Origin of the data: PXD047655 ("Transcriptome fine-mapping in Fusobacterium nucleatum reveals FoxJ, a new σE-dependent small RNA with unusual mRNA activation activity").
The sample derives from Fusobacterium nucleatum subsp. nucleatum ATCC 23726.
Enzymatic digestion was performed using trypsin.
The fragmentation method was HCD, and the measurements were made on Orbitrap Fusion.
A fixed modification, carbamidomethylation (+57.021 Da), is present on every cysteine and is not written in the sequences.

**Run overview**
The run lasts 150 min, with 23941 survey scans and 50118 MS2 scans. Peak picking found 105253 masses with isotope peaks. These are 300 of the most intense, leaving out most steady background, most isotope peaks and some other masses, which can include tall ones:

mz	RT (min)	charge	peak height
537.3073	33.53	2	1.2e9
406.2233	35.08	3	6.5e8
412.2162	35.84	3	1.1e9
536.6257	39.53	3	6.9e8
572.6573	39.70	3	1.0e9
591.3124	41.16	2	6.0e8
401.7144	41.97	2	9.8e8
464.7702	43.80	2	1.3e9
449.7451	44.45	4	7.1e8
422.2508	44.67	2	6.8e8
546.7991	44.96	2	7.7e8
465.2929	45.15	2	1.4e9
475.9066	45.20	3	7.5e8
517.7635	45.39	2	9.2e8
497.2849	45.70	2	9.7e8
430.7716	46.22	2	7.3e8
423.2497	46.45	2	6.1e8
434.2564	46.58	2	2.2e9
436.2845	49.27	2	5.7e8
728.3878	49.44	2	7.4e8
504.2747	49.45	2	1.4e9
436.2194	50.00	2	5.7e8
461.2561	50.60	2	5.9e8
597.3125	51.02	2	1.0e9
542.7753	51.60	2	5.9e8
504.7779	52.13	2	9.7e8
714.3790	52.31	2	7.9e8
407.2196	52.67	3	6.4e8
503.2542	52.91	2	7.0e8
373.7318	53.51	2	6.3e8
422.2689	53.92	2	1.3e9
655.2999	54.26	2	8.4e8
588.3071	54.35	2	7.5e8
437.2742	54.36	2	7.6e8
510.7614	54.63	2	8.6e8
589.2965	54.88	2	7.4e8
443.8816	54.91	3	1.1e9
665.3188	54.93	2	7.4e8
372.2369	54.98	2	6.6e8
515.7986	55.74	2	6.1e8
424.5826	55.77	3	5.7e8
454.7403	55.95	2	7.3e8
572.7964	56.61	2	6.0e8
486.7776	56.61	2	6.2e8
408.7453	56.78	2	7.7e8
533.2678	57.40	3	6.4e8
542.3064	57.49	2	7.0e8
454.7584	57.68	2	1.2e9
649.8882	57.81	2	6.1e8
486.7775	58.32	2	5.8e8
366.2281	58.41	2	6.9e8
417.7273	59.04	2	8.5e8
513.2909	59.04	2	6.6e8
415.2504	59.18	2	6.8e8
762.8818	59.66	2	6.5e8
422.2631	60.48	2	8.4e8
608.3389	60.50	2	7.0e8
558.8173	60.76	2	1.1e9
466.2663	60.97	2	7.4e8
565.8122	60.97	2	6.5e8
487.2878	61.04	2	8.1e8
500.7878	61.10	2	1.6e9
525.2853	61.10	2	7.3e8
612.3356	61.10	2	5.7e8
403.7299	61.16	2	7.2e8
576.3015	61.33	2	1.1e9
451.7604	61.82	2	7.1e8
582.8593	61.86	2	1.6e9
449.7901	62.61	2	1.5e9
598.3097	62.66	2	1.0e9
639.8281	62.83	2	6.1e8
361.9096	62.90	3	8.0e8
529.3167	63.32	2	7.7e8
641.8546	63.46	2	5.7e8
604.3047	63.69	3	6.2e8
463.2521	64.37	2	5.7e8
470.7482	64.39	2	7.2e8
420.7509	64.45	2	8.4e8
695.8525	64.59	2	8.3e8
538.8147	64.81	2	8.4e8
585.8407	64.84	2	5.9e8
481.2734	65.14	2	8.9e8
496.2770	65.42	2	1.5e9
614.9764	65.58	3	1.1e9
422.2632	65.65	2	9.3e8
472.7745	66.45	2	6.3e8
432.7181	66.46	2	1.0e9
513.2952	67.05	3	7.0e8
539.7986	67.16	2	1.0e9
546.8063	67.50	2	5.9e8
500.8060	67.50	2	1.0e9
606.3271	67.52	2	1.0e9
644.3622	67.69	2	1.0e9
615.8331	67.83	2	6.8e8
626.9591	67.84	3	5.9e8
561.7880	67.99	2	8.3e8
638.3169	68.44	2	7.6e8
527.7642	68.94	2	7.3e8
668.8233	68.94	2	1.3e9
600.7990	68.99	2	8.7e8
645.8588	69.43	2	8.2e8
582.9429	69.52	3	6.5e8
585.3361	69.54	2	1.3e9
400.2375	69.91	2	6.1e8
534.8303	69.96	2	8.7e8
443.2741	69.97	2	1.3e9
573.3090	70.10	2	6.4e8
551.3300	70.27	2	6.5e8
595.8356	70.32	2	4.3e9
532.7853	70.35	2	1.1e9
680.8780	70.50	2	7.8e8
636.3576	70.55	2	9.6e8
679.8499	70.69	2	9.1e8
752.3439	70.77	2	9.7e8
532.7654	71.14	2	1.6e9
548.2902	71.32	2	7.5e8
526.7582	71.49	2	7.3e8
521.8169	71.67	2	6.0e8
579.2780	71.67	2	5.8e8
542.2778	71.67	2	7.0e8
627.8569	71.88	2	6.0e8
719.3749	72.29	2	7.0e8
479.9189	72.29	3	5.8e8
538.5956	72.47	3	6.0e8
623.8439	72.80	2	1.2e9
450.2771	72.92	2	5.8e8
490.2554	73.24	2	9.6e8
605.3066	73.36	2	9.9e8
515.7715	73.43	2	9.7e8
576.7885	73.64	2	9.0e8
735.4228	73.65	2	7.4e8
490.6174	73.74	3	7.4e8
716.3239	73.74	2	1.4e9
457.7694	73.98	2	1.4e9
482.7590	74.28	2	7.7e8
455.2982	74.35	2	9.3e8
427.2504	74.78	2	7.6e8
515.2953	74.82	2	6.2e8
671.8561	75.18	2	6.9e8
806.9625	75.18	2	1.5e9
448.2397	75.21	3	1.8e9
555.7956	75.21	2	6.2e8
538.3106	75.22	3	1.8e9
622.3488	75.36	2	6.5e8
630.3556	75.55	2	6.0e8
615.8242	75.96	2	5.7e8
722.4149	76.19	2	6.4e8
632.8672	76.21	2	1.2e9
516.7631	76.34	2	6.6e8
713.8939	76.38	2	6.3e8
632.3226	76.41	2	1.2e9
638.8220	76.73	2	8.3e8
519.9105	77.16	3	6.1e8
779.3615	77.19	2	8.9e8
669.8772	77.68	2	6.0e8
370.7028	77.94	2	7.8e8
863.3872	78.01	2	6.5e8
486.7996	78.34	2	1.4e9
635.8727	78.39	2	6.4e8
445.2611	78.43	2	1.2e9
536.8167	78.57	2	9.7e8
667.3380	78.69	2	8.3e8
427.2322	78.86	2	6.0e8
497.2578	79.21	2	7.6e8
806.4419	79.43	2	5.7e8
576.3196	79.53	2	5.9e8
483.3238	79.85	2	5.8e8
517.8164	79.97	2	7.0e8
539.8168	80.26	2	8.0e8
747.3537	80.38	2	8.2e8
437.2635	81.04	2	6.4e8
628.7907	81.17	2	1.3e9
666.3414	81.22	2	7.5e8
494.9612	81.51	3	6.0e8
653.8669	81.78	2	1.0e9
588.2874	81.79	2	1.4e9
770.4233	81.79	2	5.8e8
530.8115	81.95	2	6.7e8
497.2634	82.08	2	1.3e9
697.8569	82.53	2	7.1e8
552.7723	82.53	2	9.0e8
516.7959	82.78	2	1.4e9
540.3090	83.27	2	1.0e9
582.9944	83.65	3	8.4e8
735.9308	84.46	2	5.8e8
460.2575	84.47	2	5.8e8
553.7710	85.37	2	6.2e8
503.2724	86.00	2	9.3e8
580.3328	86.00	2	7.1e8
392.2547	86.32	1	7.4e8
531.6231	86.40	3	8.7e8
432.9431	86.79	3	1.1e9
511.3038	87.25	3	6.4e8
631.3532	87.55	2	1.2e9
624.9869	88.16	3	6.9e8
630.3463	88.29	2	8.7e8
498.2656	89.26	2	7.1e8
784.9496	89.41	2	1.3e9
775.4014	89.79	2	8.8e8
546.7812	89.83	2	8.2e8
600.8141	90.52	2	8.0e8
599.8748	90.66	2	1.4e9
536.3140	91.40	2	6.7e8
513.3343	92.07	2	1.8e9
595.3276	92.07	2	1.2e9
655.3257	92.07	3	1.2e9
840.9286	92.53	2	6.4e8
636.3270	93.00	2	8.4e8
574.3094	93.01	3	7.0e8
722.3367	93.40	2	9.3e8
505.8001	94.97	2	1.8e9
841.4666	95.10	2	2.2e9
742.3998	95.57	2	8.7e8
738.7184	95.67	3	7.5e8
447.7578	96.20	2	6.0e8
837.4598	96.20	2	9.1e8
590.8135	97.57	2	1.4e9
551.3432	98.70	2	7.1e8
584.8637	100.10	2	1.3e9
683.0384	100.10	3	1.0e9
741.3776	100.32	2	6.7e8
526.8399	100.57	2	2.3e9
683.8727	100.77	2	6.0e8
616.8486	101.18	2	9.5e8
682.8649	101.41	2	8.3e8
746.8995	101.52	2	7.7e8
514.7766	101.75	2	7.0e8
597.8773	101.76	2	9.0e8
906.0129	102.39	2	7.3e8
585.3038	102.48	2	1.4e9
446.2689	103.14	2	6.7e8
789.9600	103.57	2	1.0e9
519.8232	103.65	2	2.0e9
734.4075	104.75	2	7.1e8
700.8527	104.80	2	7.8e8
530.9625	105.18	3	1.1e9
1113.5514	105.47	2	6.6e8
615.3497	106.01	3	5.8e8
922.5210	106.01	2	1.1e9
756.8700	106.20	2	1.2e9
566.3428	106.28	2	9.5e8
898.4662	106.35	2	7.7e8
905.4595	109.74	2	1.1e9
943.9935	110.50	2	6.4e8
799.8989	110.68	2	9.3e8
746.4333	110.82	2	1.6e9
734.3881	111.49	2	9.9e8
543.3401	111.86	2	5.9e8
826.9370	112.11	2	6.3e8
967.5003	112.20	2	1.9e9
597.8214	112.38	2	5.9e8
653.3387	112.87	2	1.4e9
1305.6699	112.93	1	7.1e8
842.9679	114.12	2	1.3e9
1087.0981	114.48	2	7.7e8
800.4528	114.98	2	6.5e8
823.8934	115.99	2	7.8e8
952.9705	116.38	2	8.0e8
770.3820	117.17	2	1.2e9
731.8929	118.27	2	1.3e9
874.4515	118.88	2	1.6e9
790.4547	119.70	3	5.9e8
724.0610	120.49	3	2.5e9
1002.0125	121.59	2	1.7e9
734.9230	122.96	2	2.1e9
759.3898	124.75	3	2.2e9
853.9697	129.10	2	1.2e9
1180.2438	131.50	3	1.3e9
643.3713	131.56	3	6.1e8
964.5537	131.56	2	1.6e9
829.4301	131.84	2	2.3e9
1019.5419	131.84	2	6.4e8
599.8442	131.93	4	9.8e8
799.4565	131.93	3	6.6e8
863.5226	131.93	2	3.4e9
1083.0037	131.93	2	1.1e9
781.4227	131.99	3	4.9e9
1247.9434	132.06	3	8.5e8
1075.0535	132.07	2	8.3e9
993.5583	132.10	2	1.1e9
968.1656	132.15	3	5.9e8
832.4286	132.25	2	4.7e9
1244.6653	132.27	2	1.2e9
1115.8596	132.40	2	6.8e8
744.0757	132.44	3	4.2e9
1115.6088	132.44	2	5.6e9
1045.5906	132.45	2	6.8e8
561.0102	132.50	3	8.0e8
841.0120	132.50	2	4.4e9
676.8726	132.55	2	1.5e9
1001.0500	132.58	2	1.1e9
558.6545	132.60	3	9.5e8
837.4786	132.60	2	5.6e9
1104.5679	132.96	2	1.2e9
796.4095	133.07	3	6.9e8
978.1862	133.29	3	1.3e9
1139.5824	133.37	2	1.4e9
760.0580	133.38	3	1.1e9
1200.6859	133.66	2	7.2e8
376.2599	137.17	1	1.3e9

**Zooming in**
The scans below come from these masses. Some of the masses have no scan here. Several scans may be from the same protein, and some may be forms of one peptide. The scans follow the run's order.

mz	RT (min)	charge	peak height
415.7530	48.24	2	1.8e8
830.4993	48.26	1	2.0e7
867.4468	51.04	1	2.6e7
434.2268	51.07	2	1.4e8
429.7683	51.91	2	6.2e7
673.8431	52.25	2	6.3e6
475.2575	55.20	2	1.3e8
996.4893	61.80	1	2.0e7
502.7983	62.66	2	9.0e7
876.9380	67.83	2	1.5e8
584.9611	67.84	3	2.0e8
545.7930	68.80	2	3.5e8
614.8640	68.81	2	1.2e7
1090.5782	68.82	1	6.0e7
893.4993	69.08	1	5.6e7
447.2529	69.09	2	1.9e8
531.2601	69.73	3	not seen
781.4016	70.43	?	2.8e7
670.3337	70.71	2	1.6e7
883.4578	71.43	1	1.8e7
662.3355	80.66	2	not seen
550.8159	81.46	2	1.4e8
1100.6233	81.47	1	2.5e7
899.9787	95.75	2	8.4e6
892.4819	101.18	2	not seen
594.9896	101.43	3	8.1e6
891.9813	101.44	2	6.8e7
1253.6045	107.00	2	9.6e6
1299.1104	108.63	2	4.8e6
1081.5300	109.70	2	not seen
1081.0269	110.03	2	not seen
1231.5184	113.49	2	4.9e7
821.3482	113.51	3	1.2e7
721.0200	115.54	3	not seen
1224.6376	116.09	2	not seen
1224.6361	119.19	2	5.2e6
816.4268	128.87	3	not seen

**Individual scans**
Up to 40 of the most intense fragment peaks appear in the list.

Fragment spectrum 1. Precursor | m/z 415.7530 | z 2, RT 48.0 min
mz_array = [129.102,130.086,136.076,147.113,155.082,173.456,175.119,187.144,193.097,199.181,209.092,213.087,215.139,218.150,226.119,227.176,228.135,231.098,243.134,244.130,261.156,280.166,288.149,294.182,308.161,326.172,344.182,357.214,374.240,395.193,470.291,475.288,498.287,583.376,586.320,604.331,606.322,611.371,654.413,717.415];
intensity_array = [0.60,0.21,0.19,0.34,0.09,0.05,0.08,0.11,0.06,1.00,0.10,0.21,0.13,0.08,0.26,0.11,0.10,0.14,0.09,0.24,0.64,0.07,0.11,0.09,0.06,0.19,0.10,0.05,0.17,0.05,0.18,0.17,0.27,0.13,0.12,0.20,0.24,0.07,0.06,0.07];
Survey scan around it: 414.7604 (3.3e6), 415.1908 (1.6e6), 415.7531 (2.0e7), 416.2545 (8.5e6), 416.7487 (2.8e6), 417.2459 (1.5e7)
Best candidate: LIETLNK (99%)
Source protein: Cytidylyltransferase (spsF, D5RFG0)
Labelled peaks: 199.181 -> a2, 261.156 -> y2, 129.102 -> y1-H2O, 147.113 -> y1, 244.130 -> y2-NH3, 130.086 -> y1-NH3, 213.087 -> int ET-H2O, 604.331 -> y5, 326.172 -> int IET-H2O, 374.240 -> y3, 475.288 -> y4, 231.098 -> int ET, 215.139 -> int TL, 586.320 -> y5-H2O, 187.144 -> int TL-CO, 227.176 -> b2, 344.182 -> int IET, 228.135 -> int LN, 243.134 -> int IE, 717.415 -> y6, 357.214 -> y3-NH3

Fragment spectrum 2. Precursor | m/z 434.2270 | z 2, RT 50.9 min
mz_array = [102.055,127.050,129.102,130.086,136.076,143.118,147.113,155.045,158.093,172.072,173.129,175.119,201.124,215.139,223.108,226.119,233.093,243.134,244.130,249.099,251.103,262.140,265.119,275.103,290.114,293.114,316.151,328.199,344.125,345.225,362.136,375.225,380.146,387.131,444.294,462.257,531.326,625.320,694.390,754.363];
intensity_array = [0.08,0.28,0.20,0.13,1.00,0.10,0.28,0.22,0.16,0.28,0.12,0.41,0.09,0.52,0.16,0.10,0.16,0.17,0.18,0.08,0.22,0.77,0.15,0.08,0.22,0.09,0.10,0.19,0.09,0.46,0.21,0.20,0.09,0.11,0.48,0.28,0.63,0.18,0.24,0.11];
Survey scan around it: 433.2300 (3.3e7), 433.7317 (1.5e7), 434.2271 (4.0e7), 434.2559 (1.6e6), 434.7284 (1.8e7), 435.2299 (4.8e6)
Best candidate: IEYSIDK (99%)
Source protein: Cytidylyltransferase (spsF, D5RFG0)
Labelled peaks: 136.076 -> immonium Y, 262.140 -> y2, 215.139 -> a2, 147.113 -> y1, 462.257 -> y4, 362.136 -> int EYS-H2O, 129.102 -> y1-H2O, 375.225 -> y3, 244.130 -> y2-H2O, 625.320 -> y5, 243.134 -> b2, 130.086 -> y1-NH3, 754.363 -> y6, 316.151 -> int SID, 380.146 -> int EYS, 102.055 -> immonium E

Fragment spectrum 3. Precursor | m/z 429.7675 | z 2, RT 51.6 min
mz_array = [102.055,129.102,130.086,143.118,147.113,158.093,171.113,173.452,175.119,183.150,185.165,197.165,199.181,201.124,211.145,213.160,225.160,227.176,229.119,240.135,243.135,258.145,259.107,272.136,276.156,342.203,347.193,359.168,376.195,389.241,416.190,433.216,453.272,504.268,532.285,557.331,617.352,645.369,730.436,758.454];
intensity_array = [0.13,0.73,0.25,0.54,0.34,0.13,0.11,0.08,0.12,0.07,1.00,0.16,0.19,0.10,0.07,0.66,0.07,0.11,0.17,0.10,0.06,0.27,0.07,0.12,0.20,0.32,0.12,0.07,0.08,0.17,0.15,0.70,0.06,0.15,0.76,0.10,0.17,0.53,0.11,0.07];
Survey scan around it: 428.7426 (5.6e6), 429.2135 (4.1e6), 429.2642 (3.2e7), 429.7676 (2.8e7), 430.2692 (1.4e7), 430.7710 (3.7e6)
Best candidate: KLIDLEK (85%); or KIIDIEK (10%)
Mass alone cannot separate the I and L versions.
Source protein: Cell division protein SepF (HMPREF0397_0207, D5RAH2)
Labelled peaks for the first candidate: 129.102 -> y1-H2O, 147.113 -> y1, 258.145 -> y2-H2O, 130.086 -> y1-NH3, 276.156 -> y2, 389.241 -> y3, 617.352 -> y5, 504.268 -> y4, 102.055 -> immonium E, 730.436 -> y6, 225.160 -> b2-NH3, 453.272 -> b4-NH3
Probably co-isolated: VLIVGSGGR (2+, m/z 429.26): 175.119 -> y1, 213.160 -> b2, 376.195 -> y4, 433.216 -> y5, 532.285 -> y6, 645.369 -> y7, 758.454 -> y8

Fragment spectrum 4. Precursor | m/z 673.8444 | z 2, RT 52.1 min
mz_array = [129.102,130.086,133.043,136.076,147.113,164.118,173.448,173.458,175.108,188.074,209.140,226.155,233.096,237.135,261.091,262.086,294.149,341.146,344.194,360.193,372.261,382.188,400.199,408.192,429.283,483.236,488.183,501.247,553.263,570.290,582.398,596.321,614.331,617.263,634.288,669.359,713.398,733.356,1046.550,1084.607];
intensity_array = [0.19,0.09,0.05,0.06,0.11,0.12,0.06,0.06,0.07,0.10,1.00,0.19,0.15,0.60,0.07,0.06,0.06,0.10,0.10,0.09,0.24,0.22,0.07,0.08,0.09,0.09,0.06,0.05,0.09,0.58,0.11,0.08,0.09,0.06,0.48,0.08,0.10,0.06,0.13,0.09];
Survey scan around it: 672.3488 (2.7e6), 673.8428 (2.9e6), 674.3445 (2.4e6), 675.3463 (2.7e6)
Best candidate: HVYTIVPENM(+15.99)K (99%)
Source protein: Cell division protein SepF (HMPREF0397_0207, D5RAH2)
Labelled peaks: 209.140 -> a2, 237.135 -> b2, 570.290 -> y5-CH4SO, 634.288 -> y5, 382.188 -> b3-H2O, 129.102 -> y1-H2O, 1046.550 -> y9-CH4SO, 147.113 -> y1, 341.146 -> int PEN, 713.398 -> b6, 344.194 -> y3-CH4SO, 130.086 -> y1-NH3, 483.236 -> b4-H2O, 614.331 -> b5, 408.192 -> y3, 669.359 -> y6-CH4SO, 596.321 -> b5-H2O, 400.199 -> b3, 262.086 -> int NM(+15.99), 733.356 -> y6, 136.076 -> immonium Y, 294.149 -> y2, 488.183 -> int PENM(+15.99), 617.263 -> y5-NH3, 501.247 -> b4

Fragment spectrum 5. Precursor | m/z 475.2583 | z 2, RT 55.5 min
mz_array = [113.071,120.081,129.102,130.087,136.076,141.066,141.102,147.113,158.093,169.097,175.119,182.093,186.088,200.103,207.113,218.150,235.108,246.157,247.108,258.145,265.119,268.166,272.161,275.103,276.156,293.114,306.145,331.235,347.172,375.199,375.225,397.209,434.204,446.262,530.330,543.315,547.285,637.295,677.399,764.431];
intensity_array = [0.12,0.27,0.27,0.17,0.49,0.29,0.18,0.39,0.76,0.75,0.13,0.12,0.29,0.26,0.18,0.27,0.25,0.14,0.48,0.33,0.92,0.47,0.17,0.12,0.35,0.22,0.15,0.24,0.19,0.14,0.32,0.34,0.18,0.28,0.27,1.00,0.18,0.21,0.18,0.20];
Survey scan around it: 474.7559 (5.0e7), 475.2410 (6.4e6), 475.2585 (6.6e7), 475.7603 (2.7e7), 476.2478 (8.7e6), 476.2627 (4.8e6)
Best candidate: NASFAQIAK (98%)
Source protein: Cell division protein SepF (HMPREF0397_0207, D5RAH2)
Labelled peaks: 158.093 -> a2, 147.113 -> y1, 186.088 -> b2, 129.102 -> y1-H2O, 530.330 -> y5, 218.150 -> y2, 120.081 -> immonium F, 331.235 -> y3, 764.431 -> y7, 347.172 -> int FAQ, 434.204 -> int SFAQ, 677.399 -> y6, 130.087 -> y1-NH3, 306.145 -> int ASF

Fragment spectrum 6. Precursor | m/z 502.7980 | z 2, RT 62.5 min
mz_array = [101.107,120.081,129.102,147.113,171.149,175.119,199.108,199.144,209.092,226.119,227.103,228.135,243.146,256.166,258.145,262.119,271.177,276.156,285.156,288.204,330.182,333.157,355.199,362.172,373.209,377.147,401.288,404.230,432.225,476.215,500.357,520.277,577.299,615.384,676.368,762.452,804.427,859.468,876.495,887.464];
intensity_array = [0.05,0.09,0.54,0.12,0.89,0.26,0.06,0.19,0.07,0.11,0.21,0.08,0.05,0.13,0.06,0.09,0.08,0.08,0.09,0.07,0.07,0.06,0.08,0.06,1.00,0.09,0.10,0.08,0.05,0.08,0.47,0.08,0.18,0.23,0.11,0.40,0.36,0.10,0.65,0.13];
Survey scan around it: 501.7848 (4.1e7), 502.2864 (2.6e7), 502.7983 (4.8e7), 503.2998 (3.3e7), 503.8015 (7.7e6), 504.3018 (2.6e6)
Best candidate: KNFDVIIR (99%)
Source protein: Cytidylyltransferase (spsF, D5RFG0)
Labelled peaks: 876.495 -> y7, 500.357 -> y4, 762.452 -> y6, 175.119 -> y1, 615.384 -> y5, 226.119 -> b2-NH3, 401.288 -> y3, 859.468 -> y7-NH3, 262.119 -> int NF, 120.081 -> immonium F, 377.147 -> int NFD, 476.215 -> int NFDV, 271.177 -> y2-NH3, 288.204 -> y2, 362.172 -> int FDV, 243.146 -> b2, 101.107 -> a1
Probably co-isolated: VVGAVGFPEK (2+, m/z 501.79): 147.113 -> y1, 199.144 -> b2, 256.166 -> b3, 276.156 -> y2, 373.209 -> y3, 520.277 -> y4, 577.299 -> y5, 676.368 -> y6, 804.427 -> y8

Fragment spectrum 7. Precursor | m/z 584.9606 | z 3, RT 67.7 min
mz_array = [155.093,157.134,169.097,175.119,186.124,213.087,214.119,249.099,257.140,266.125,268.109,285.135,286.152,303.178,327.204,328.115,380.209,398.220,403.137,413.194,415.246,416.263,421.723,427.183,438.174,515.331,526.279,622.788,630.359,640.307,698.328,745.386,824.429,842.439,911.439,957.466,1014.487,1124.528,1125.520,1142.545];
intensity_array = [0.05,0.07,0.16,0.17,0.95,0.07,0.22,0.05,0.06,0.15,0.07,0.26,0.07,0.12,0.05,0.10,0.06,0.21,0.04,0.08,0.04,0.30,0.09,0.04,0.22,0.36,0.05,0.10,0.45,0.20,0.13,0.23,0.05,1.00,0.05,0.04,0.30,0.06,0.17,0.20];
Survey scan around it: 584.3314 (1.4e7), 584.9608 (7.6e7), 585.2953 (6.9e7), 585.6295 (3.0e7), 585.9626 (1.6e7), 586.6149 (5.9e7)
Best candidate: NVIFHQGDPDDVIQR (99%)
Source protein: Cytidylyltransferase (spsF, D5RFG0)
Labelled peaks: 842.439 -> y7, 186.124 -> a2, 630.359 -> y5, 515.331 -> y4, 416.263 -> y3, 1014.487 -> y9, 285.135 -> int FH, 745.386 -> y6, 214.119 -> b2, 438.174 -> int HQGD, 398.220 -> int IFH, 1142.545 -> y10, 640.307 -> y11++, 1125.520 -> y10-NH3, 175.119 -> y1, 266.125 -> int HQ, 303.178 -> y2, 328.115 -> int DPD, 421.723 -> y7++, 413.194 -> int FHQ, 286.152 -> y2-NH3, 213.087 -> int DP, 257.140 -> int FH-CO, 1124.528 -> y10-H2O, 327.204 -> b3, 526.279 -> int IFHQ, 824.429 -> y7-H2O, 911.439 -> b8, 427.183 -> int PDDV, 957.466 -> y8

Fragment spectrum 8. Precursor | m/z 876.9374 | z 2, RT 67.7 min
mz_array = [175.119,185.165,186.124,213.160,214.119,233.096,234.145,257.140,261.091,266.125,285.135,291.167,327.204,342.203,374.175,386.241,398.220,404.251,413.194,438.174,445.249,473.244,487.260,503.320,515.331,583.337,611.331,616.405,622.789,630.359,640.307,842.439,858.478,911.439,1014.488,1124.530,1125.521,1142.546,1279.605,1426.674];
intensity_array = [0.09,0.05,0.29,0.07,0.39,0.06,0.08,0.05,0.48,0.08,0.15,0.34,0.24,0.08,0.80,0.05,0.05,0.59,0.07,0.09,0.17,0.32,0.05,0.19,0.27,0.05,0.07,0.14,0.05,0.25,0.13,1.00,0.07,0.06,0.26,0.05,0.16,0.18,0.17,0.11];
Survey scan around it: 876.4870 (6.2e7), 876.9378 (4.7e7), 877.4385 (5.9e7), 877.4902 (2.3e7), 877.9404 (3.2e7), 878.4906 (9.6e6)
Same neutral mass as scan 7, at another charge and at about the same time. Shared peaks include scan 7's b8, y1, y4, y5, y7, y9, y10 and y11++.
Best candidate: NVIFHQGDPDDVIQR (99%)
Source protein: Cytidylyltransferase (spsF, D5RFG0)
Labelled peaks: 842.439 -> y7, 214.119 -> b2, 186.124 -> a2, 515.331 -> y4, 1014.488 -> y9, 630.359 -> y5, 327.204 -> b3, 1142.546 -> y10, 1279.605 -> y11, 1125.521 -> y10-NH3, 285.135 -> int FH, 640.307 -> y11++, 1426.674 -> y12, 438.174 -> int HQGD, 175.119 -> y1, 266.125 -> int HQ, 213.160 -> int VI, 611.331 -> b5, 413.194 -> int FHQ, 911.439 -> b8, 185.165 -> int VI-CO, 1124.530 -> y10-H2O, 257.140 -> int FH-CO, 583.337 -> a5, 398.220 -> int IFH

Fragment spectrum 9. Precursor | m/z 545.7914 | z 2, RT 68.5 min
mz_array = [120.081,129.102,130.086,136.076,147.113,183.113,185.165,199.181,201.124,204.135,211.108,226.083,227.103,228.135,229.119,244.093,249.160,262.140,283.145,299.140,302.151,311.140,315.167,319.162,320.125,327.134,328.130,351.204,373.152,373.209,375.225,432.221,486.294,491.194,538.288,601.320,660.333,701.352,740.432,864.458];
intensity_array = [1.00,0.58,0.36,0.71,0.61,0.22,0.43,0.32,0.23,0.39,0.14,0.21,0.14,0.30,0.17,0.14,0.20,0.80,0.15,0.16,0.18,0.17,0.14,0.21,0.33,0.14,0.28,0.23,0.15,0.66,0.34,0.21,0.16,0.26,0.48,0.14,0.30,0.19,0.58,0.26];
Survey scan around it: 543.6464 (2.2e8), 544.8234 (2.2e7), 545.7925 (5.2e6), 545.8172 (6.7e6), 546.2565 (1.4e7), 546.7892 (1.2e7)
Best candidate: LNYVDLPEK (99%)
Source protein: Cytidylyltransferase (spsF, D5RFG0)
Labelled peaks: 136.076 -> immonium Y, 373.209 -> y3, 147.113 -> y1, 129.102 -> y1-H2O, 130.086 -> y1-NH3, 228.135 -> b2, 701.352 -> b6-NH3, 486.294 -> y4, 601.320 -> y5, 211.108 -> b2-NH3

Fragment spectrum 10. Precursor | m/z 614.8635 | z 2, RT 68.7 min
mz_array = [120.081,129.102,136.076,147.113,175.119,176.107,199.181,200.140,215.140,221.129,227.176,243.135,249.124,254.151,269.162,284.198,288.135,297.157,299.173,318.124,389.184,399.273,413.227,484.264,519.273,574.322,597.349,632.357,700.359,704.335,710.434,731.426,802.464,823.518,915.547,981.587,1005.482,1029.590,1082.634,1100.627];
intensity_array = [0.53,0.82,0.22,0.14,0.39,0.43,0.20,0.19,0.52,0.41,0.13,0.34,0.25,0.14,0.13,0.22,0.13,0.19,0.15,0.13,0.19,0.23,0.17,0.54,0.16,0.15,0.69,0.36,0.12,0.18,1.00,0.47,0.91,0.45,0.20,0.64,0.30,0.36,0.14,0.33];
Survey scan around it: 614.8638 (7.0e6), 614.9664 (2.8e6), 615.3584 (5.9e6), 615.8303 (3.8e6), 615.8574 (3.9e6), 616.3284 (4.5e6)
Best candidate: KANIAVIIACR (99%)
Source protein: Cytidylyltransferase (spsF, D5RFG0)
Labelled peaks: 802.464 -> y7, 731.426 -> y6, 175.119 -> y1, 1029.590 -> y9, 632.357 -> y5, 1100.627 -> y10, 284.198 -> int IAV, 915.547 -> y8, 200.140 -> b2, 297.157 -> b3-NH3, 519.273 -> y4, 299.173 -> int ANI, 318.124 -> y2-NH3
Probably co-isolated: FTGTILIAHTR (2+, m/z 615.36): 249.124 -> b2, 413.227 -> y3, 484.264 -> y4, 597.349 -> y5, 710.434 -> y6, 823.518 -> y7, 981.587 -> y9, 1082.634 -> y10

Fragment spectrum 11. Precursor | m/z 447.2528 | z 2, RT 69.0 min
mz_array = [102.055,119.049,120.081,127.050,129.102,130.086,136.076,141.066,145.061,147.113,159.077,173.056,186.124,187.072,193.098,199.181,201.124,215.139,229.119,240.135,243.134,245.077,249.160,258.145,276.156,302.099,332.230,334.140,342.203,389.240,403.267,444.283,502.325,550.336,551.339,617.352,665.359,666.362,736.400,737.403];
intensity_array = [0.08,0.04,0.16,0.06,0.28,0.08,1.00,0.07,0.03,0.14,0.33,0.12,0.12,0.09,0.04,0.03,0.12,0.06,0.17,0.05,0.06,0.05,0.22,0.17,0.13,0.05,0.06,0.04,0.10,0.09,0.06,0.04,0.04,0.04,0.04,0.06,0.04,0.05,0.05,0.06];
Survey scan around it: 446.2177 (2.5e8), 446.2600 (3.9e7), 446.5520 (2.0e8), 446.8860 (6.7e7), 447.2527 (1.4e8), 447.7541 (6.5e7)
Best candidate: YLDIIEK (98%)
Source protein: Cytidylyltransferase (spsF, D5RFG0)
Labelled peaks: 136.076 -> immonium Y, 129.102 -> y1-H2O, 249.160 -> a2, 229.119 -> int LD, 258.145 -> y2-H2O, 147.113 -> y1, 276.156 -> y2, 201.124 -> int LD-CO, 342.203 -> int LDI, 389.240 -> y3, 102.055 -> immonium E, 130.086 -> y1-NH3, 215.139 -> int IE-CO, 617.352 -> y5, 243.134 -> int IE, 502.325 -> y4
Probably co-isolated: DAGDELADFAGKK (3+, m/z 446.22): 187.072 -> b2, 332.230 -> y3, 403.267 -> y4, 550.336 -> y5, 665.359 -> y6, 736.400 -> y7

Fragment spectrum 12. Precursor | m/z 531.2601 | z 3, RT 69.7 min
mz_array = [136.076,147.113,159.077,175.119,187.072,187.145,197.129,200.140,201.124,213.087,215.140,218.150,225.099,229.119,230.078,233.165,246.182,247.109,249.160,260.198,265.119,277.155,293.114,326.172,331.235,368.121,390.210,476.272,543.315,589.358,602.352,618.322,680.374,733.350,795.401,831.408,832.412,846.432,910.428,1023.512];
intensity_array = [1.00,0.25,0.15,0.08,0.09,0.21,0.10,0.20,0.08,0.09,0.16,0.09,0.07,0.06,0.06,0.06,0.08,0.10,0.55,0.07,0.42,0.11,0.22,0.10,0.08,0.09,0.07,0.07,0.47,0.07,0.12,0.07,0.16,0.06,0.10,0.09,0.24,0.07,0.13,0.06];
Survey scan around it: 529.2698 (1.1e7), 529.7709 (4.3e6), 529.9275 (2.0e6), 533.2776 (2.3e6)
Best candidate: LYEYLDDHPDIAK (99%)
Source protein: Cytidylyltransferase (spsF, D5RFG0)
Labelled peaks: 136.076 -> immonium Y, 249.160 -> a2, 543.315 -> y5, 265.119 -> int YE-CO, 147.113 -> y1, 293.114 -> int YE, 200.140 -> y2-H2O, 680.374 -> y6, 910.428 -> y8, 277.155 -> b2, 795.401 -> y7, 326.172 -> int PDI, 213.087 -> int PD, 218.150 -> y2, 368.121 -> int DDH, 331.235 -> y3, 201.124 -> y2-NH3, 229.119 -> int LD, 1023.512 -> y9

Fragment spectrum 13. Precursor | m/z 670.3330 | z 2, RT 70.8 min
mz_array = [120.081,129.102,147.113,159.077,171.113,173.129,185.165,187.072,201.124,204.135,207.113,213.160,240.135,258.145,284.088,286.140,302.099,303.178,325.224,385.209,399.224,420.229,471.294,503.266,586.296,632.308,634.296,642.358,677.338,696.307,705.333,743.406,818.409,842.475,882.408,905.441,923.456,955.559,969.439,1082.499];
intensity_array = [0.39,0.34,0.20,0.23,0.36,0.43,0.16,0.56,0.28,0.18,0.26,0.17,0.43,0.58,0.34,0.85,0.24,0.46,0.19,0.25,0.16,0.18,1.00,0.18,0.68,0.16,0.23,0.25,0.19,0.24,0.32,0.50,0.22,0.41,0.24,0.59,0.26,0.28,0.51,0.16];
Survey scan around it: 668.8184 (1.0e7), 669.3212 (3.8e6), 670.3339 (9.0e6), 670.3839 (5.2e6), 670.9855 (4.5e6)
Best candidate: IGSISSVEM(+15.99)CIK (99%)
Source protein: Cytidylyltransferase (spsF, D5RFG0)
Labelled peaks: 905.441 -> y8-CH4SO, 258.145 -> b3, 969.439 -> y8, 240.135 -> b3-H2O, 171.113 -> b2, 129.102 -> y1-H2O, 696.307 -> y5, 882.408 -> y7, 818.409 -> y7-CH4SO, 147.113 -> y1, 420.229 -> y3, 503.266 -> y4-CH4SO, 632.308 -> y5-CH4SO
Probably co-isolated: GEVVLVTGNPGIGK (2+, m/z 670.38): 187.072 -> b2, 204.135 -> y2, 286.140 -> b3, 385.209 -> b4, 471.294 -> y5, 642.358 -> y7, 743.406 -> y8, 842.475 -> y9, 955.559 -> y10

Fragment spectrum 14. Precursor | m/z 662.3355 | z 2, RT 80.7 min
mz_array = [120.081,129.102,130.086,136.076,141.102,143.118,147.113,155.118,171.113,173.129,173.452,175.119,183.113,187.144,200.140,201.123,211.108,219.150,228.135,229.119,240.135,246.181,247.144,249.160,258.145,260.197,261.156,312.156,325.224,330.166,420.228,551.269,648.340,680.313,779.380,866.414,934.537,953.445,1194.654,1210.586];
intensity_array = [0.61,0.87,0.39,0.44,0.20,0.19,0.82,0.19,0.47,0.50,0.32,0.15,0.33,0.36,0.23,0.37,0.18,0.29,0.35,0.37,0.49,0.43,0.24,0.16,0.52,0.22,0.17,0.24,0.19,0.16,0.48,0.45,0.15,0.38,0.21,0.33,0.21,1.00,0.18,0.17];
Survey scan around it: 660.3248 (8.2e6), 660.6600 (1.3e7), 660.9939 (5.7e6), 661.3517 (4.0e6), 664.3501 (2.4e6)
Against scan 13, the neutral mass is about 15.99 Da lighter. The peaks in common include scan 13's b2, b3, y1 and y3. Moved by the same mass: that scan's y5 to 680.313, y7 to 866.414, y8 to 953.445.
Best candidate: IGSISSVEMCIK (99%)
Source protein: Cytidylyltransferase (spsF, D5RFG0)
Labelled peaks: 953.445 -> y8, 129.102 -> y1-H2O, 147.113 -> y1, 258.145 -> b3, 173.129 -> int SI-CO, 240.135 -> b3-H2O, 420.228 -> y3, 171.113 -> b2, 551.269 -> y4, 130.086 -> y1-NH3, 680.313 -> y5, 229.119 -> int VE, 201.123 -> int SI, 183.113 -> int SI-H2O, 866.414 -> y7, 260.197 -> y2, 779.380 -> y6, 143.118 -> a2, 211.108 -> int VE-H2O, 1210.586 -> y11

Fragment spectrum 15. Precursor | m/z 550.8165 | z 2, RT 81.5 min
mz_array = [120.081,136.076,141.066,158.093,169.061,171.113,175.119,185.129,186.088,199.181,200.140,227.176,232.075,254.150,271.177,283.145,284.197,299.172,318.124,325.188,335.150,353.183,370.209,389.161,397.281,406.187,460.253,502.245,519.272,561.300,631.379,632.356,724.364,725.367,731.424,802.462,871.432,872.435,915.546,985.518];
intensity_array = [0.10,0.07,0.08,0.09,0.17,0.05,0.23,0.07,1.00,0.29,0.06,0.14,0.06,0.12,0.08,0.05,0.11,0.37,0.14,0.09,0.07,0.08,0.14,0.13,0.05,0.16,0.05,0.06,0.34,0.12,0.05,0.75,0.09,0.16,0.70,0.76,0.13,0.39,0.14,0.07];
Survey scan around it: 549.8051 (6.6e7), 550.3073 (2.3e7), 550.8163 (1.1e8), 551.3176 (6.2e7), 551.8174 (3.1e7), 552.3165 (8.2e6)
Compared with scan 10, this peptide measures about 128.09 Da lighter. The peaks in common include that scan's y1, y4, y5, y6, y7 and y8.
Best candidate: ANIAVIIACR (99%)
Source protein: Cytidylyltransferase (spsF, D5RFG0)
Labelled peaks: 186.088 -> b2, 802.462 -> y7, 632.356 -> y5, 731.424 -> y6, 299.172 -> b3, 519.272 -> y4, 175.119 -> y1, 169.061 -> b2-NH3, 406.187 -> y3, 915.546 -> y8, 318.124 -> y2-NH3, 370.209 -> b4, 389.161 -> y3-NH3, 284.197 -> int IAV, 158.093 -> a2, 353.183 -> b4-NH3, 271.177 -> a3, 185.129 -> int IA, 335.150 -> y2, 232.075 -> int AC, 502.245 -> y4-NH3, 171.113 -> int AV, 397.281 -> int IAVI
Probably co-isolated: ILFYTGVER (2+, m/z 549.30): 227.176 -> b2, 460.253 -> y4, 561.300 -> y5, 724.364 -> y6, 871.432 -> y7

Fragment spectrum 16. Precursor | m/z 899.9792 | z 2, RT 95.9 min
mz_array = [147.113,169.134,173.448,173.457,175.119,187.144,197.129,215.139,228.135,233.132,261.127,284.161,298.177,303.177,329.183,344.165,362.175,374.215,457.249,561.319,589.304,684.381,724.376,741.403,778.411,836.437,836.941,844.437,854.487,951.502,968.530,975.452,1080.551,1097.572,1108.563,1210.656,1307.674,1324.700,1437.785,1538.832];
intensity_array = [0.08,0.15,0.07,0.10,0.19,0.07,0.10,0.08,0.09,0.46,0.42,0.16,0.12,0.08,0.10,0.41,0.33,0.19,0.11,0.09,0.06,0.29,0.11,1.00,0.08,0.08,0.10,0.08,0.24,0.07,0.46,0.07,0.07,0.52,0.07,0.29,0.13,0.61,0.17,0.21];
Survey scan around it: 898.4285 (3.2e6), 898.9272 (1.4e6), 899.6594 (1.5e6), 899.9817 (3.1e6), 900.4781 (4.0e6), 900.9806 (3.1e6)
Best candidate: M(+15.99)ITINLENIGPNVAQR (99%)
Source protein: Cell division protein SepF (HMPREF0397_0207, D5RAH2)
Labelled peaks: 741.403 -> y7, 1324.700 -> y12, 1097.572 -> y10, 233.132 -> a2, 968.530 -> y9, 261.127 -> b2, 344.165 -> b3-H2O, 362.175 -> b3, 1210.656 -> y11, 684.381 -> y6, 854.487 -> y8, 1538.832 -> y14, 374.215 -> y3, 175.119 -> y1, 1437.785 -> y13, 1307.674 -> y12-NH3, 298.177 -> b3-CH4SO, 724.376 -> y7-NH3, 457.249 -> b4-H2O, 197.129 -> b2-CH4SO, 329.183 -> int TIN, 228.135 -> int IN, 215.139 -> int IT, 303.177 -> y2, 187.144 -> int IT-CO, 951.502 -> y9-NH3, 1080.551 -> y10-NH3, 589.304 -> b5

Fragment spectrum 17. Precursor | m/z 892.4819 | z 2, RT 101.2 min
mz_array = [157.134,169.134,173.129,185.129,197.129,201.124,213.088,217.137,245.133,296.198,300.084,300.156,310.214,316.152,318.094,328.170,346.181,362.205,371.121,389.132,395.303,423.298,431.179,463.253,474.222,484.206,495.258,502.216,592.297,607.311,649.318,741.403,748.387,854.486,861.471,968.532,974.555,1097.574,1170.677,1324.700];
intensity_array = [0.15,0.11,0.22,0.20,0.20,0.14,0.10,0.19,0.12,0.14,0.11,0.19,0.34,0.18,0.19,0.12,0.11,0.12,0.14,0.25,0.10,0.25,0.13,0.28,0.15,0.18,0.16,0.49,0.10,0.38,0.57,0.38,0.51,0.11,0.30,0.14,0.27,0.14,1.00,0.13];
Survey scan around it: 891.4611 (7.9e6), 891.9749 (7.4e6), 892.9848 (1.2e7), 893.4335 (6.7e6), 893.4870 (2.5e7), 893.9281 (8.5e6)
Best candidate: MITINLENIGPNVAQR selected as M+1 (90%)
Source protein: Cell division protein SepF (HMPREF0397_0207, D5RAH2)
Labelled peaks: 741.403 -> y7, 217.137 -> a2, 1097.574 -> y10, 968.532 -> y9, 1324.700 -> y12, 328.170 -> b3-H2O, 245.133 -> b2, 346.181 -> b3, 854.486 -> y8

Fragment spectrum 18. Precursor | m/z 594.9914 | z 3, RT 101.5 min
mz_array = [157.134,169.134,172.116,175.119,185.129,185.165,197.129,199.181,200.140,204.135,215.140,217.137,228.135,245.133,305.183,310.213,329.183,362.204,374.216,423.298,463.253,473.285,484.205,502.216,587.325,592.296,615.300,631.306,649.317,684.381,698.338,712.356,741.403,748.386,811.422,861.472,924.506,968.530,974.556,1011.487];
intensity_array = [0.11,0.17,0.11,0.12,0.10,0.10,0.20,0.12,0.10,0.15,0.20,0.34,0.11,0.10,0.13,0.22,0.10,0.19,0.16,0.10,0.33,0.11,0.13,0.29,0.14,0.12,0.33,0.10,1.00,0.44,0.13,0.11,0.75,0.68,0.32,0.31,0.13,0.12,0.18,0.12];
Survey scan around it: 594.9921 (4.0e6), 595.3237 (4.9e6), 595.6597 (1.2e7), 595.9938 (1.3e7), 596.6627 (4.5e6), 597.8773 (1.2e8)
Relative to scan 16, the neutral mass is about 15.99 Da lighter. The peaks in common include that scan's y1, y3, y6, y7 and y9. Moved by the same mass: that scan's b2 to 245.133.
Best candidate: MITINLENIGPNVAQR (99%)
Source protein: Cell division protein SepF (HMPREF0397_0207, D5RAH2)
Labelled peaks: 741.403 -> y7, 684.381 -> y6, 217.137 -> a2, 374.216 -> y3, 587.325 -> y5, 175.119 -> y1, 968.530 -> y9, 473.285 -> y4, 245.133 -> b2, 329.183 -> int TIN
Probably co-isolated: IADSDLPVLIVGETGTGK (3+, m/z 595.66): 185.129 -> b2, 204.135 -> y2, 305.183 -> y3, 362.204 -> y4, 463.253 -> y5, 502.216 -> b5, 592.296 -> y6, 615.300 -> b6, 649.317 -> y7, 712.356 -> b7, 748.386 -> y8, 811.422 -> b8, 861.472 -> y9, 924.506 -> b9, 974.556 -> y10

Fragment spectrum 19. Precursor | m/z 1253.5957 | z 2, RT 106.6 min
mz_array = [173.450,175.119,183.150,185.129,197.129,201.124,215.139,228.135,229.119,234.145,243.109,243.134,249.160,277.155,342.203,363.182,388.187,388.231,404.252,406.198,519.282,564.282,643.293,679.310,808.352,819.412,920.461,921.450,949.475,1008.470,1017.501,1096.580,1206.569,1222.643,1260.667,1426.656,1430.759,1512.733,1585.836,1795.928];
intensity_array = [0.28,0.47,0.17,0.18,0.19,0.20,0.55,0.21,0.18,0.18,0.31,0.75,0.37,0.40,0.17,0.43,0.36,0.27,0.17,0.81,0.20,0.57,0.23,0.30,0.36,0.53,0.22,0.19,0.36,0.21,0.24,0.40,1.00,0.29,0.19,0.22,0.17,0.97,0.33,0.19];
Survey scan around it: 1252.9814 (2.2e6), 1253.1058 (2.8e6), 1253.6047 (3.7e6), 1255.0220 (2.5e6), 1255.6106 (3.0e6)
Best candidate: not identified
Part of the spectrum fits: EIYLEVGFQGYPTSIEDCGISK (2+, m/z 1253.10): 234.145 -> y2, 243.134 -> b2, 404.252 -> y4, 406.198 -> b3, 519.282 -> b4, 564.282 -> y5, 679.310 -> y6, 808.352 -> y7, 1008.470 -> y9, 1206.569 -> y11, 1426.656 -> y13

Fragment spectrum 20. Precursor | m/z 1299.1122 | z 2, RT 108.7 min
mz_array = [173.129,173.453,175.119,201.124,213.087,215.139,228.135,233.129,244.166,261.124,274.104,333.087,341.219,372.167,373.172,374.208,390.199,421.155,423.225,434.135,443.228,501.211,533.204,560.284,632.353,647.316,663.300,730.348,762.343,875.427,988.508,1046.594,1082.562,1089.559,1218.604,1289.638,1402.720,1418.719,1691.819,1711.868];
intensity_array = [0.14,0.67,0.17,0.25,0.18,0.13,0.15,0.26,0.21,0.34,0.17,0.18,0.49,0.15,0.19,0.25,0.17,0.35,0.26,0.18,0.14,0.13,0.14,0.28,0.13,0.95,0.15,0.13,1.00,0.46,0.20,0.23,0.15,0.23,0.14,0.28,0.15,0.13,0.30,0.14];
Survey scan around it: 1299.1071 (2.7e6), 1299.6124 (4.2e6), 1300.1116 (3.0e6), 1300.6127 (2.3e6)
Best candidate: VTGDCPYLSSDIAETILN(+0.98)SHFEK (99%)
Source protein: Cytidylyltransferase (spsF, D5RFG0)
Labelled peaks: 762.343 -> y6, 647.316 -> y5, 875.427 -> y7, 421.155 -> int CPY, 261.124 -> int PY, 1691.819 -> y15, 1289.638 -> y11, 560.284 -> y4, 233.129 -> int PY-CO, 423.225 -> y3, 374.208 -> int PYL, 201.124 -> b2, 1089.559 -> y9, 988.508 -> y8, 373.172 -> b4, 434.135 -> int TGDC, 333.087 -> int GDC, 274.104 -> int TGD, 663.300 -> int PYLSSD, 372.167 -> int SHF, 1402.720 -> y12, 1218.604 -> y10, 173.129 -> a2, 533.204 -> b5, 501.211 -> int SHFE, 215.139 -> int TI

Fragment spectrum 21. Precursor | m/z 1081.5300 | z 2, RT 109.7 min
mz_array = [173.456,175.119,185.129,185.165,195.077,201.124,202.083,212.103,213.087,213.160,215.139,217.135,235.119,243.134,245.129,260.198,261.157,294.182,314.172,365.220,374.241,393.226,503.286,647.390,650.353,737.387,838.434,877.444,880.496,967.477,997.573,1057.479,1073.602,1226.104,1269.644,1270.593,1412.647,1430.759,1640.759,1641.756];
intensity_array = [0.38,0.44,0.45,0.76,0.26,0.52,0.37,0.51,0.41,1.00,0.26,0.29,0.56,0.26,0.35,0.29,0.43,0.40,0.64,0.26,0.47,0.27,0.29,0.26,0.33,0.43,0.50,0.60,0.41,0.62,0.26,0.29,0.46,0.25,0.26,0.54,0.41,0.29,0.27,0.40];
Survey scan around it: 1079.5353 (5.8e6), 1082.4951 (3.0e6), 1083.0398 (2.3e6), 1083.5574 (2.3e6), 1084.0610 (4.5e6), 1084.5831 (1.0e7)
Best candidate: DYRLTLDYQEDLDLFNK selected as M+1 (65%); or another sequence or form (35%)
Source protein: Cytidylyltransferase (spsF, D5RFG0), if the peptide is right
Labelled peaks: 877.444 -> b7, 261.157 -> y2, 1412.647 -> b11, 1641.756 -> b13 isotope, 1640.759 -> b13

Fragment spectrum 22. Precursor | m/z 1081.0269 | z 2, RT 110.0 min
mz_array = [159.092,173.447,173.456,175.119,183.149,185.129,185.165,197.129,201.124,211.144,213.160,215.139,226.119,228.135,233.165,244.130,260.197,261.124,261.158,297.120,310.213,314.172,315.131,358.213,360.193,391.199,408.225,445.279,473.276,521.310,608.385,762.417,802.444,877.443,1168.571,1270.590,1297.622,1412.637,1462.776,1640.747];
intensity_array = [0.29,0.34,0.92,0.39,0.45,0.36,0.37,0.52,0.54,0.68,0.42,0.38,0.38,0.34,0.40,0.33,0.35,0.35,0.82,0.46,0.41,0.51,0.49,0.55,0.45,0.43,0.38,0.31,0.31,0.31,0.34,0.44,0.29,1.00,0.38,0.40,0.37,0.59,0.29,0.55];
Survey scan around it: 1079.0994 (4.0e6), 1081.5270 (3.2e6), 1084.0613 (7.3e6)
Best candidate: DYRLTLDYQEDLDLFNK (99%)
Source protein: Cytidylyltransferase (spsF, D5RFG0)
Labelled peaks: 877.443 -> b7, 261.158 -> y2, 1412.637 -> b11, 1640.747 -> b13, 762.417 -> b6, 391.199 -> y3-NH3, 408.225 -> y3, 1168.571 -> b9, 244.130 -> y2-NH3, 521.310 -> y4

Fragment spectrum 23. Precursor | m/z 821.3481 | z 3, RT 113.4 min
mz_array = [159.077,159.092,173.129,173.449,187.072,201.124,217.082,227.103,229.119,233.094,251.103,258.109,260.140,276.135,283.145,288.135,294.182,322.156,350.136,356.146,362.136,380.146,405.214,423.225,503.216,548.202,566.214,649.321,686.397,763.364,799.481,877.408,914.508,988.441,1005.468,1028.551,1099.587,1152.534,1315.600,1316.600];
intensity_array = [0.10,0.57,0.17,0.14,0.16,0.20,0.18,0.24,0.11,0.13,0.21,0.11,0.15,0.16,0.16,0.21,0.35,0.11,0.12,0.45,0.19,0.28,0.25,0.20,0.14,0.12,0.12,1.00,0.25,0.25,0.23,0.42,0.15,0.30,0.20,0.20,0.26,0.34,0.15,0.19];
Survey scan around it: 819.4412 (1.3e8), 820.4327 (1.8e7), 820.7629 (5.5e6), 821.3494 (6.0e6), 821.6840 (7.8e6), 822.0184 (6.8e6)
Best candidate: ADYSEYMTWYFQNNPEEFK (99%)
Source protein: Cytidylyltransferase (spsF, D5RFG0)
Labelled peaks: 649.321 -> y5, 159.092 -> immonium W, 356.146 -> int PEE, 877.408 -> y7, 294.182 -> y2, 1152.534 -> y9, 988.441 -> y8-NH3, 380.146 -> int YSE, 763.364 -> y6, 405.214 -> y3-H2O, 227.103 -> int PE, 288.135 -> int TW, 251.103 -> int YS, 423.225 -> y3, 1005.468 -> y8, 362.136 -> int YSE-H2O, 1316.600 -> y10 isotope, 217.082 -> int SE, 187.072 -> b2, 276.135 -> int FQ, 1315.600 -> y10, 260.140 -> int TW-CO, 503.216 -> int PEEF, 233.094 -> int MT, 566.214 -> b5, 548.202 -> b5-H2O, 350.136 -> b3, 159.077 -> a2

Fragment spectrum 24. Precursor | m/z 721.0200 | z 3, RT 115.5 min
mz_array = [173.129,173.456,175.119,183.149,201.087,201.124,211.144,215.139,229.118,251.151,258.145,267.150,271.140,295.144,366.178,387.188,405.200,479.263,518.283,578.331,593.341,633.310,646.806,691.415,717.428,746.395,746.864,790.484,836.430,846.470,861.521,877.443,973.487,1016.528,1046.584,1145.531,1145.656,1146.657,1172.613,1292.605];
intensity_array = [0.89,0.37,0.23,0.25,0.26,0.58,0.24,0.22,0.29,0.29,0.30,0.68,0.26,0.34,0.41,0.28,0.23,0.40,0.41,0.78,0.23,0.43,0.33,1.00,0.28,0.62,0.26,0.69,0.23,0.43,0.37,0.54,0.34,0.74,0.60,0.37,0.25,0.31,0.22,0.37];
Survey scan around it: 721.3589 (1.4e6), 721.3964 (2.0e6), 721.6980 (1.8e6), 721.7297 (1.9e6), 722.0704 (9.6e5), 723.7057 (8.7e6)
Best candidate: DYRLTLDYQEDLDLFNK (60%); or another sequence or form (40%)
Source protein: Cytidylyltransferase (spsF, D5RFG0), if the peptide is right
Labelled peaks: 877.443 -> b7
Probably co-isolated: LHDIVLVAEGVGNVLDIEEK (3+, m/z 721.40): 251.151 -> b2, 366.178 -> b3, 405.200 -> y3, 479.263 -> b4, 518.283 -> y4, 578.331 -> b5, 633.310 -> y5, 691.415 -> b6, 746.395 -> y6, 790.484 -> b7, 861.521 -> b8, 1016.528 -> y9, 1146.657 -> b11, 1172.613 -> y11

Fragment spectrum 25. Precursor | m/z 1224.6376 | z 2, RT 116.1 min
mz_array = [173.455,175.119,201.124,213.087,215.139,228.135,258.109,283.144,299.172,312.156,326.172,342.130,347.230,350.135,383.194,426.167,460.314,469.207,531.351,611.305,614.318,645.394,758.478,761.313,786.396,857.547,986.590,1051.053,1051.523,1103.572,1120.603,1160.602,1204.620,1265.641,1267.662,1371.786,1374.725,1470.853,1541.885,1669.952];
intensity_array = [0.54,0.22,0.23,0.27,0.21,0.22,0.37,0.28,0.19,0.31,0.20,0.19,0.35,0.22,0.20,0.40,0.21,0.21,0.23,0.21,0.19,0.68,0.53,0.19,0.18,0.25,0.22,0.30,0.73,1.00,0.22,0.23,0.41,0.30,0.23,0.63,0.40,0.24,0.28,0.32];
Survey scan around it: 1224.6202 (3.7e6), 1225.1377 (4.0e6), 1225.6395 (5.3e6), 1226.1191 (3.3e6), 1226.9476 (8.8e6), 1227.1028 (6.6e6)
Best candidate: GAEYSN(+0.98)GVGAAVGTNLEVINALSLK (90%)
Source protein: Cytidylyltransferase (spsF, D5RFG0)
Labelled peaks: 645.394 -> y6, 1371.786 -> y13, 758.478 -> y7, 258.109 -> b3, 347.230 -> y3, 1669.952 -> y17, 1541.885 -> y15, 857.547 -> y8, 1470.853 -> y14, 531.351 -> y5, 1160.602 -> y23++, 228.135 -> int VGA, 986.590 -> y9, 460.314 -> y4, 299.172 -> int INA, 761.313 -> b8-H2O

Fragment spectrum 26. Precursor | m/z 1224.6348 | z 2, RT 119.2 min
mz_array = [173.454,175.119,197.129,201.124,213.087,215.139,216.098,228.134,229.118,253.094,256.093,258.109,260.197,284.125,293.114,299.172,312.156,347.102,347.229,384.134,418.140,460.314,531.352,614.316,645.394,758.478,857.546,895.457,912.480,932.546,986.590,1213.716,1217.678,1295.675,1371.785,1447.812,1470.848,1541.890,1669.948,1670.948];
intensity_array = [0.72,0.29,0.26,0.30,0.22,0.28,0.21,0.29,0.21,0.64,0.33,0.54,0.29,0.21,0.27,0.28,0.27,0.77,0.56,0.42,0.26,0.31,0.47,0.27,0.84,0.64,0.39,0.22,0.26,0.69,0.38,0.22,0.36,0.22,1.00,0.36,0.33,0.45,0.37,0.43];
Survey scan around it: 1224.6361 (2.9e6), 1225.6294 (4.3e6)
Same precursor as scan 25, but 3 min later. Recurring here: scan 25's y6, y7, y8, y9, y13, y14, y15 and y17.
Best candidate: GAEYSN(+0.98)GVGAAVGTNLEVINALSLK (90%)
Source protein: Cytidylyltransferase (spsF, D5RFG0)
Labelled peaks: 1371.785 -> y13, 645.394 -> y6, 758.478 -> y7, 347.229 -> y3, 258.109 -> b3, 531.352 -> y5, 1541.890 -> y15, 1670.948 -> y17 isotope, 857.546 -> y8, 986.590 -> y9, 1669.948 -> y17, 1470.848 -> y14, 460.314 -> y4, 201.124 -> int LS, 260.197 -> y2, 228.134 -> int NL, 299.172 -> int INA, 293.114 -> int EY, 1213.716 -> y11, 216.098 -> int TN, 229.118 -> int EV

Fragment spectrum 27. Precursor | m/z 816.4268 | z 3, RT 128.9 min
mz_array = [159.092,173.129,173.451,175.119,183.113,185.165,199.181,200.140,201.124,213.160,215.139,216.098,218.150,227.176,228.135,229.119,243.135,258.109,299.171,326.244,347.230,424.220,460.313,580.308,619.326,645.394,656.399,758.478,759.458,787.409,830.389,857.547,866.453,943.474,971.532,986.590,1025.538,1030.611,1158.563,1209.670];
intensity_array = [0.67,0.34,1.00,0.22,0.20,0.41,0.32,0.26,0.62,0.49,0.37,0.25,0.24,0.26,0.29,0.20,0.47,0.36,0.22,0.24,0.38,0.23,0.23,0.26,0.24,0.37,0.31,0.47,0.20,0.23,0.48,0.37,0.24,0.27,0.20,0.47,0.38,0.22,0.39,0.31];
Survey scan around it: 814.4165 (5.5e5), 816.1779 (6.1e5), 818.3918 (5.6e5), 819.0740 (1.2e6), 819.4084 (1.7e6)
Against scan 26, the neutral mass is about 1.00 Da lighter. Recurring here: scan 26's b3, y3, y4, y6, y7, y8 and y9.
Best candidate: GAEYSNGVGAAVGTNLEVINALSLK (90%)
Source protein: Cytidylyltransferase (spsF, D5RFG0)
Labelled peaks: 758.478 -> y7, 986.590 -> y9, 347.230 -> y3, 645.394 -> y6, 857.547 -> y8, 258.109 -> b3, 460.313 -> y4

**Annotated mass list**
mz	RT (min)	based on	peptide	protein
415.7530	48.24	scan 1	LIETLNK	spsF
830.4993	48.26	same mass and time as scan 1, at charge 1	LIETLNK	spsF
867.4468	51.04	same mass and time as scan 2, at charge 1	IEYSIDK	spsF
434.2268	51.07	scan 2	IEYSIDK	spsF
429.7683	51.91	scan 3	KLIDLEK	Cell division protein SepF (D5RAH2)
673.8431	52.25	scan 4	HVYTIVPENM(+15.99)K	Cell division protein SepF (D5RAH2)
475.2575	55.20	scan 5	NASFAQIAK	Cell division protein SepF (D5RAH2)
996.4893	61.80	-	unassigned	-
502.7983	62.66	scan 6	KNFDVIIR	spsF
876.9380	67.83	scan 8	NVIFHQGDPDDVIQR	spsF
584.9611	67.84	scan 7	NVIFHQGDPDDVIQR	spsF
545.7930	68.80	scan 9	LNYVDLPEK	spsF
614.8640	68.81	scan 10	KANIAVIIACR	spsF
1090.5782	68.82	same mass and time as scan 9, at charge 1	LNYVDLPEK	spsF
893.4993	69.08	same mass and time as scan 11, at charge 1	YLDIIEK	spsF
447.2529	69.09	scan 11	YLDIIEK	spsF
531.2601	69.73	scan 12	LYEYLDDHPDIAK	spsF
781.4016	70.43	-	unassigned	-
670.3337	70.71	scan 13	IGSISSVEM(+15.99)CIK	spsF
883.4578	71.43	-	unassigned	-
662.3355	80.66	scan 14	IGSISSVEMCIK	spsF
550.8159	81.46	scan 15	ANIAVIIACR	spsF
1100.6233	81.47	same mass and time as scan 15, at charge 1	ANIAVIIACR	spsF
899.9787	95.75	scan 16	M(+15.99)ITINLENIGPNVAQR	Cell division protein SepF (D5RAH2)
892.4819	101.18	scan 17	MITINLENIGPNVAQR selected as M+1	Cell division protein SepF (D5RAH2)
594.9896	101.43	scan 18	MITINLENIGPNVAQR	Cell division protein SepF (D5RAH2)
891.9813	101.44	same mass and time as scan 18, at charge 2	MITINLENIGPNVAQR	Cell division protein SepF (D5RAH2)
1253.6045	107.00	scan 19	unassigned	-
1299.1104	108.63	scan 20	VTGDCPYLSSDIAETILN(+0.98)SHFEK	spsF
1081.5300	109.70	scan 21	DYRLTLDYQEDLDLFNK selected as M+1 (uncertain)	spsF, if the peptide is right
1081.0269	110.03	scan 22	DYRLTLDYQEDLDLFNK	spsF
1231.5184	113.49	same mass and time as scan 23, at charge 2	ADYSEYMTWYFQNNPEEFK	spsF
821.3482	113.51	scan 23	ADYSEYMTWYFQNNPEEFK	spsF
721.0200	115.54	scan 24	DYRLTLDYQEDLDLFNK (uncertain)	spsF, if the peptide is right
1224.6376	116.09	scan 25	GAEYSN(+0.98)GVGAAVGTNLEVINALSLK	spsF
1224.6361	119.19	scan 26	GAEYSN(+0.98)GVGAAVGTNLEVINALSLK	spsF
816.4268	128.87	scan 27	GAEYSNGVGAAVGTNLEVINALSLK	spsF

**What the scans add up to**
- Scans 1, 2, 6, 7, 8, 9, 10, 11, 12, 13, 14, 15, 20, 22, 23, 25, 26 and 27: 14 peptides of Cytidylyltransferase (spsF, D5RFG0). These scans cover residues 337-347, 361-372, 404-481, 490-517, 521-537, 547-566 and 581-587 of its 595 residues. Scans 21 and 24 may belong here too.
- Scans 3, 4, 5, 16, 17 and 18: 4 peptides of Cell division protein SepF (HMPREF0397_0207, D5RAH2). These scans cover residues 78-93, 106-125 and 136-142 of its 150 residues.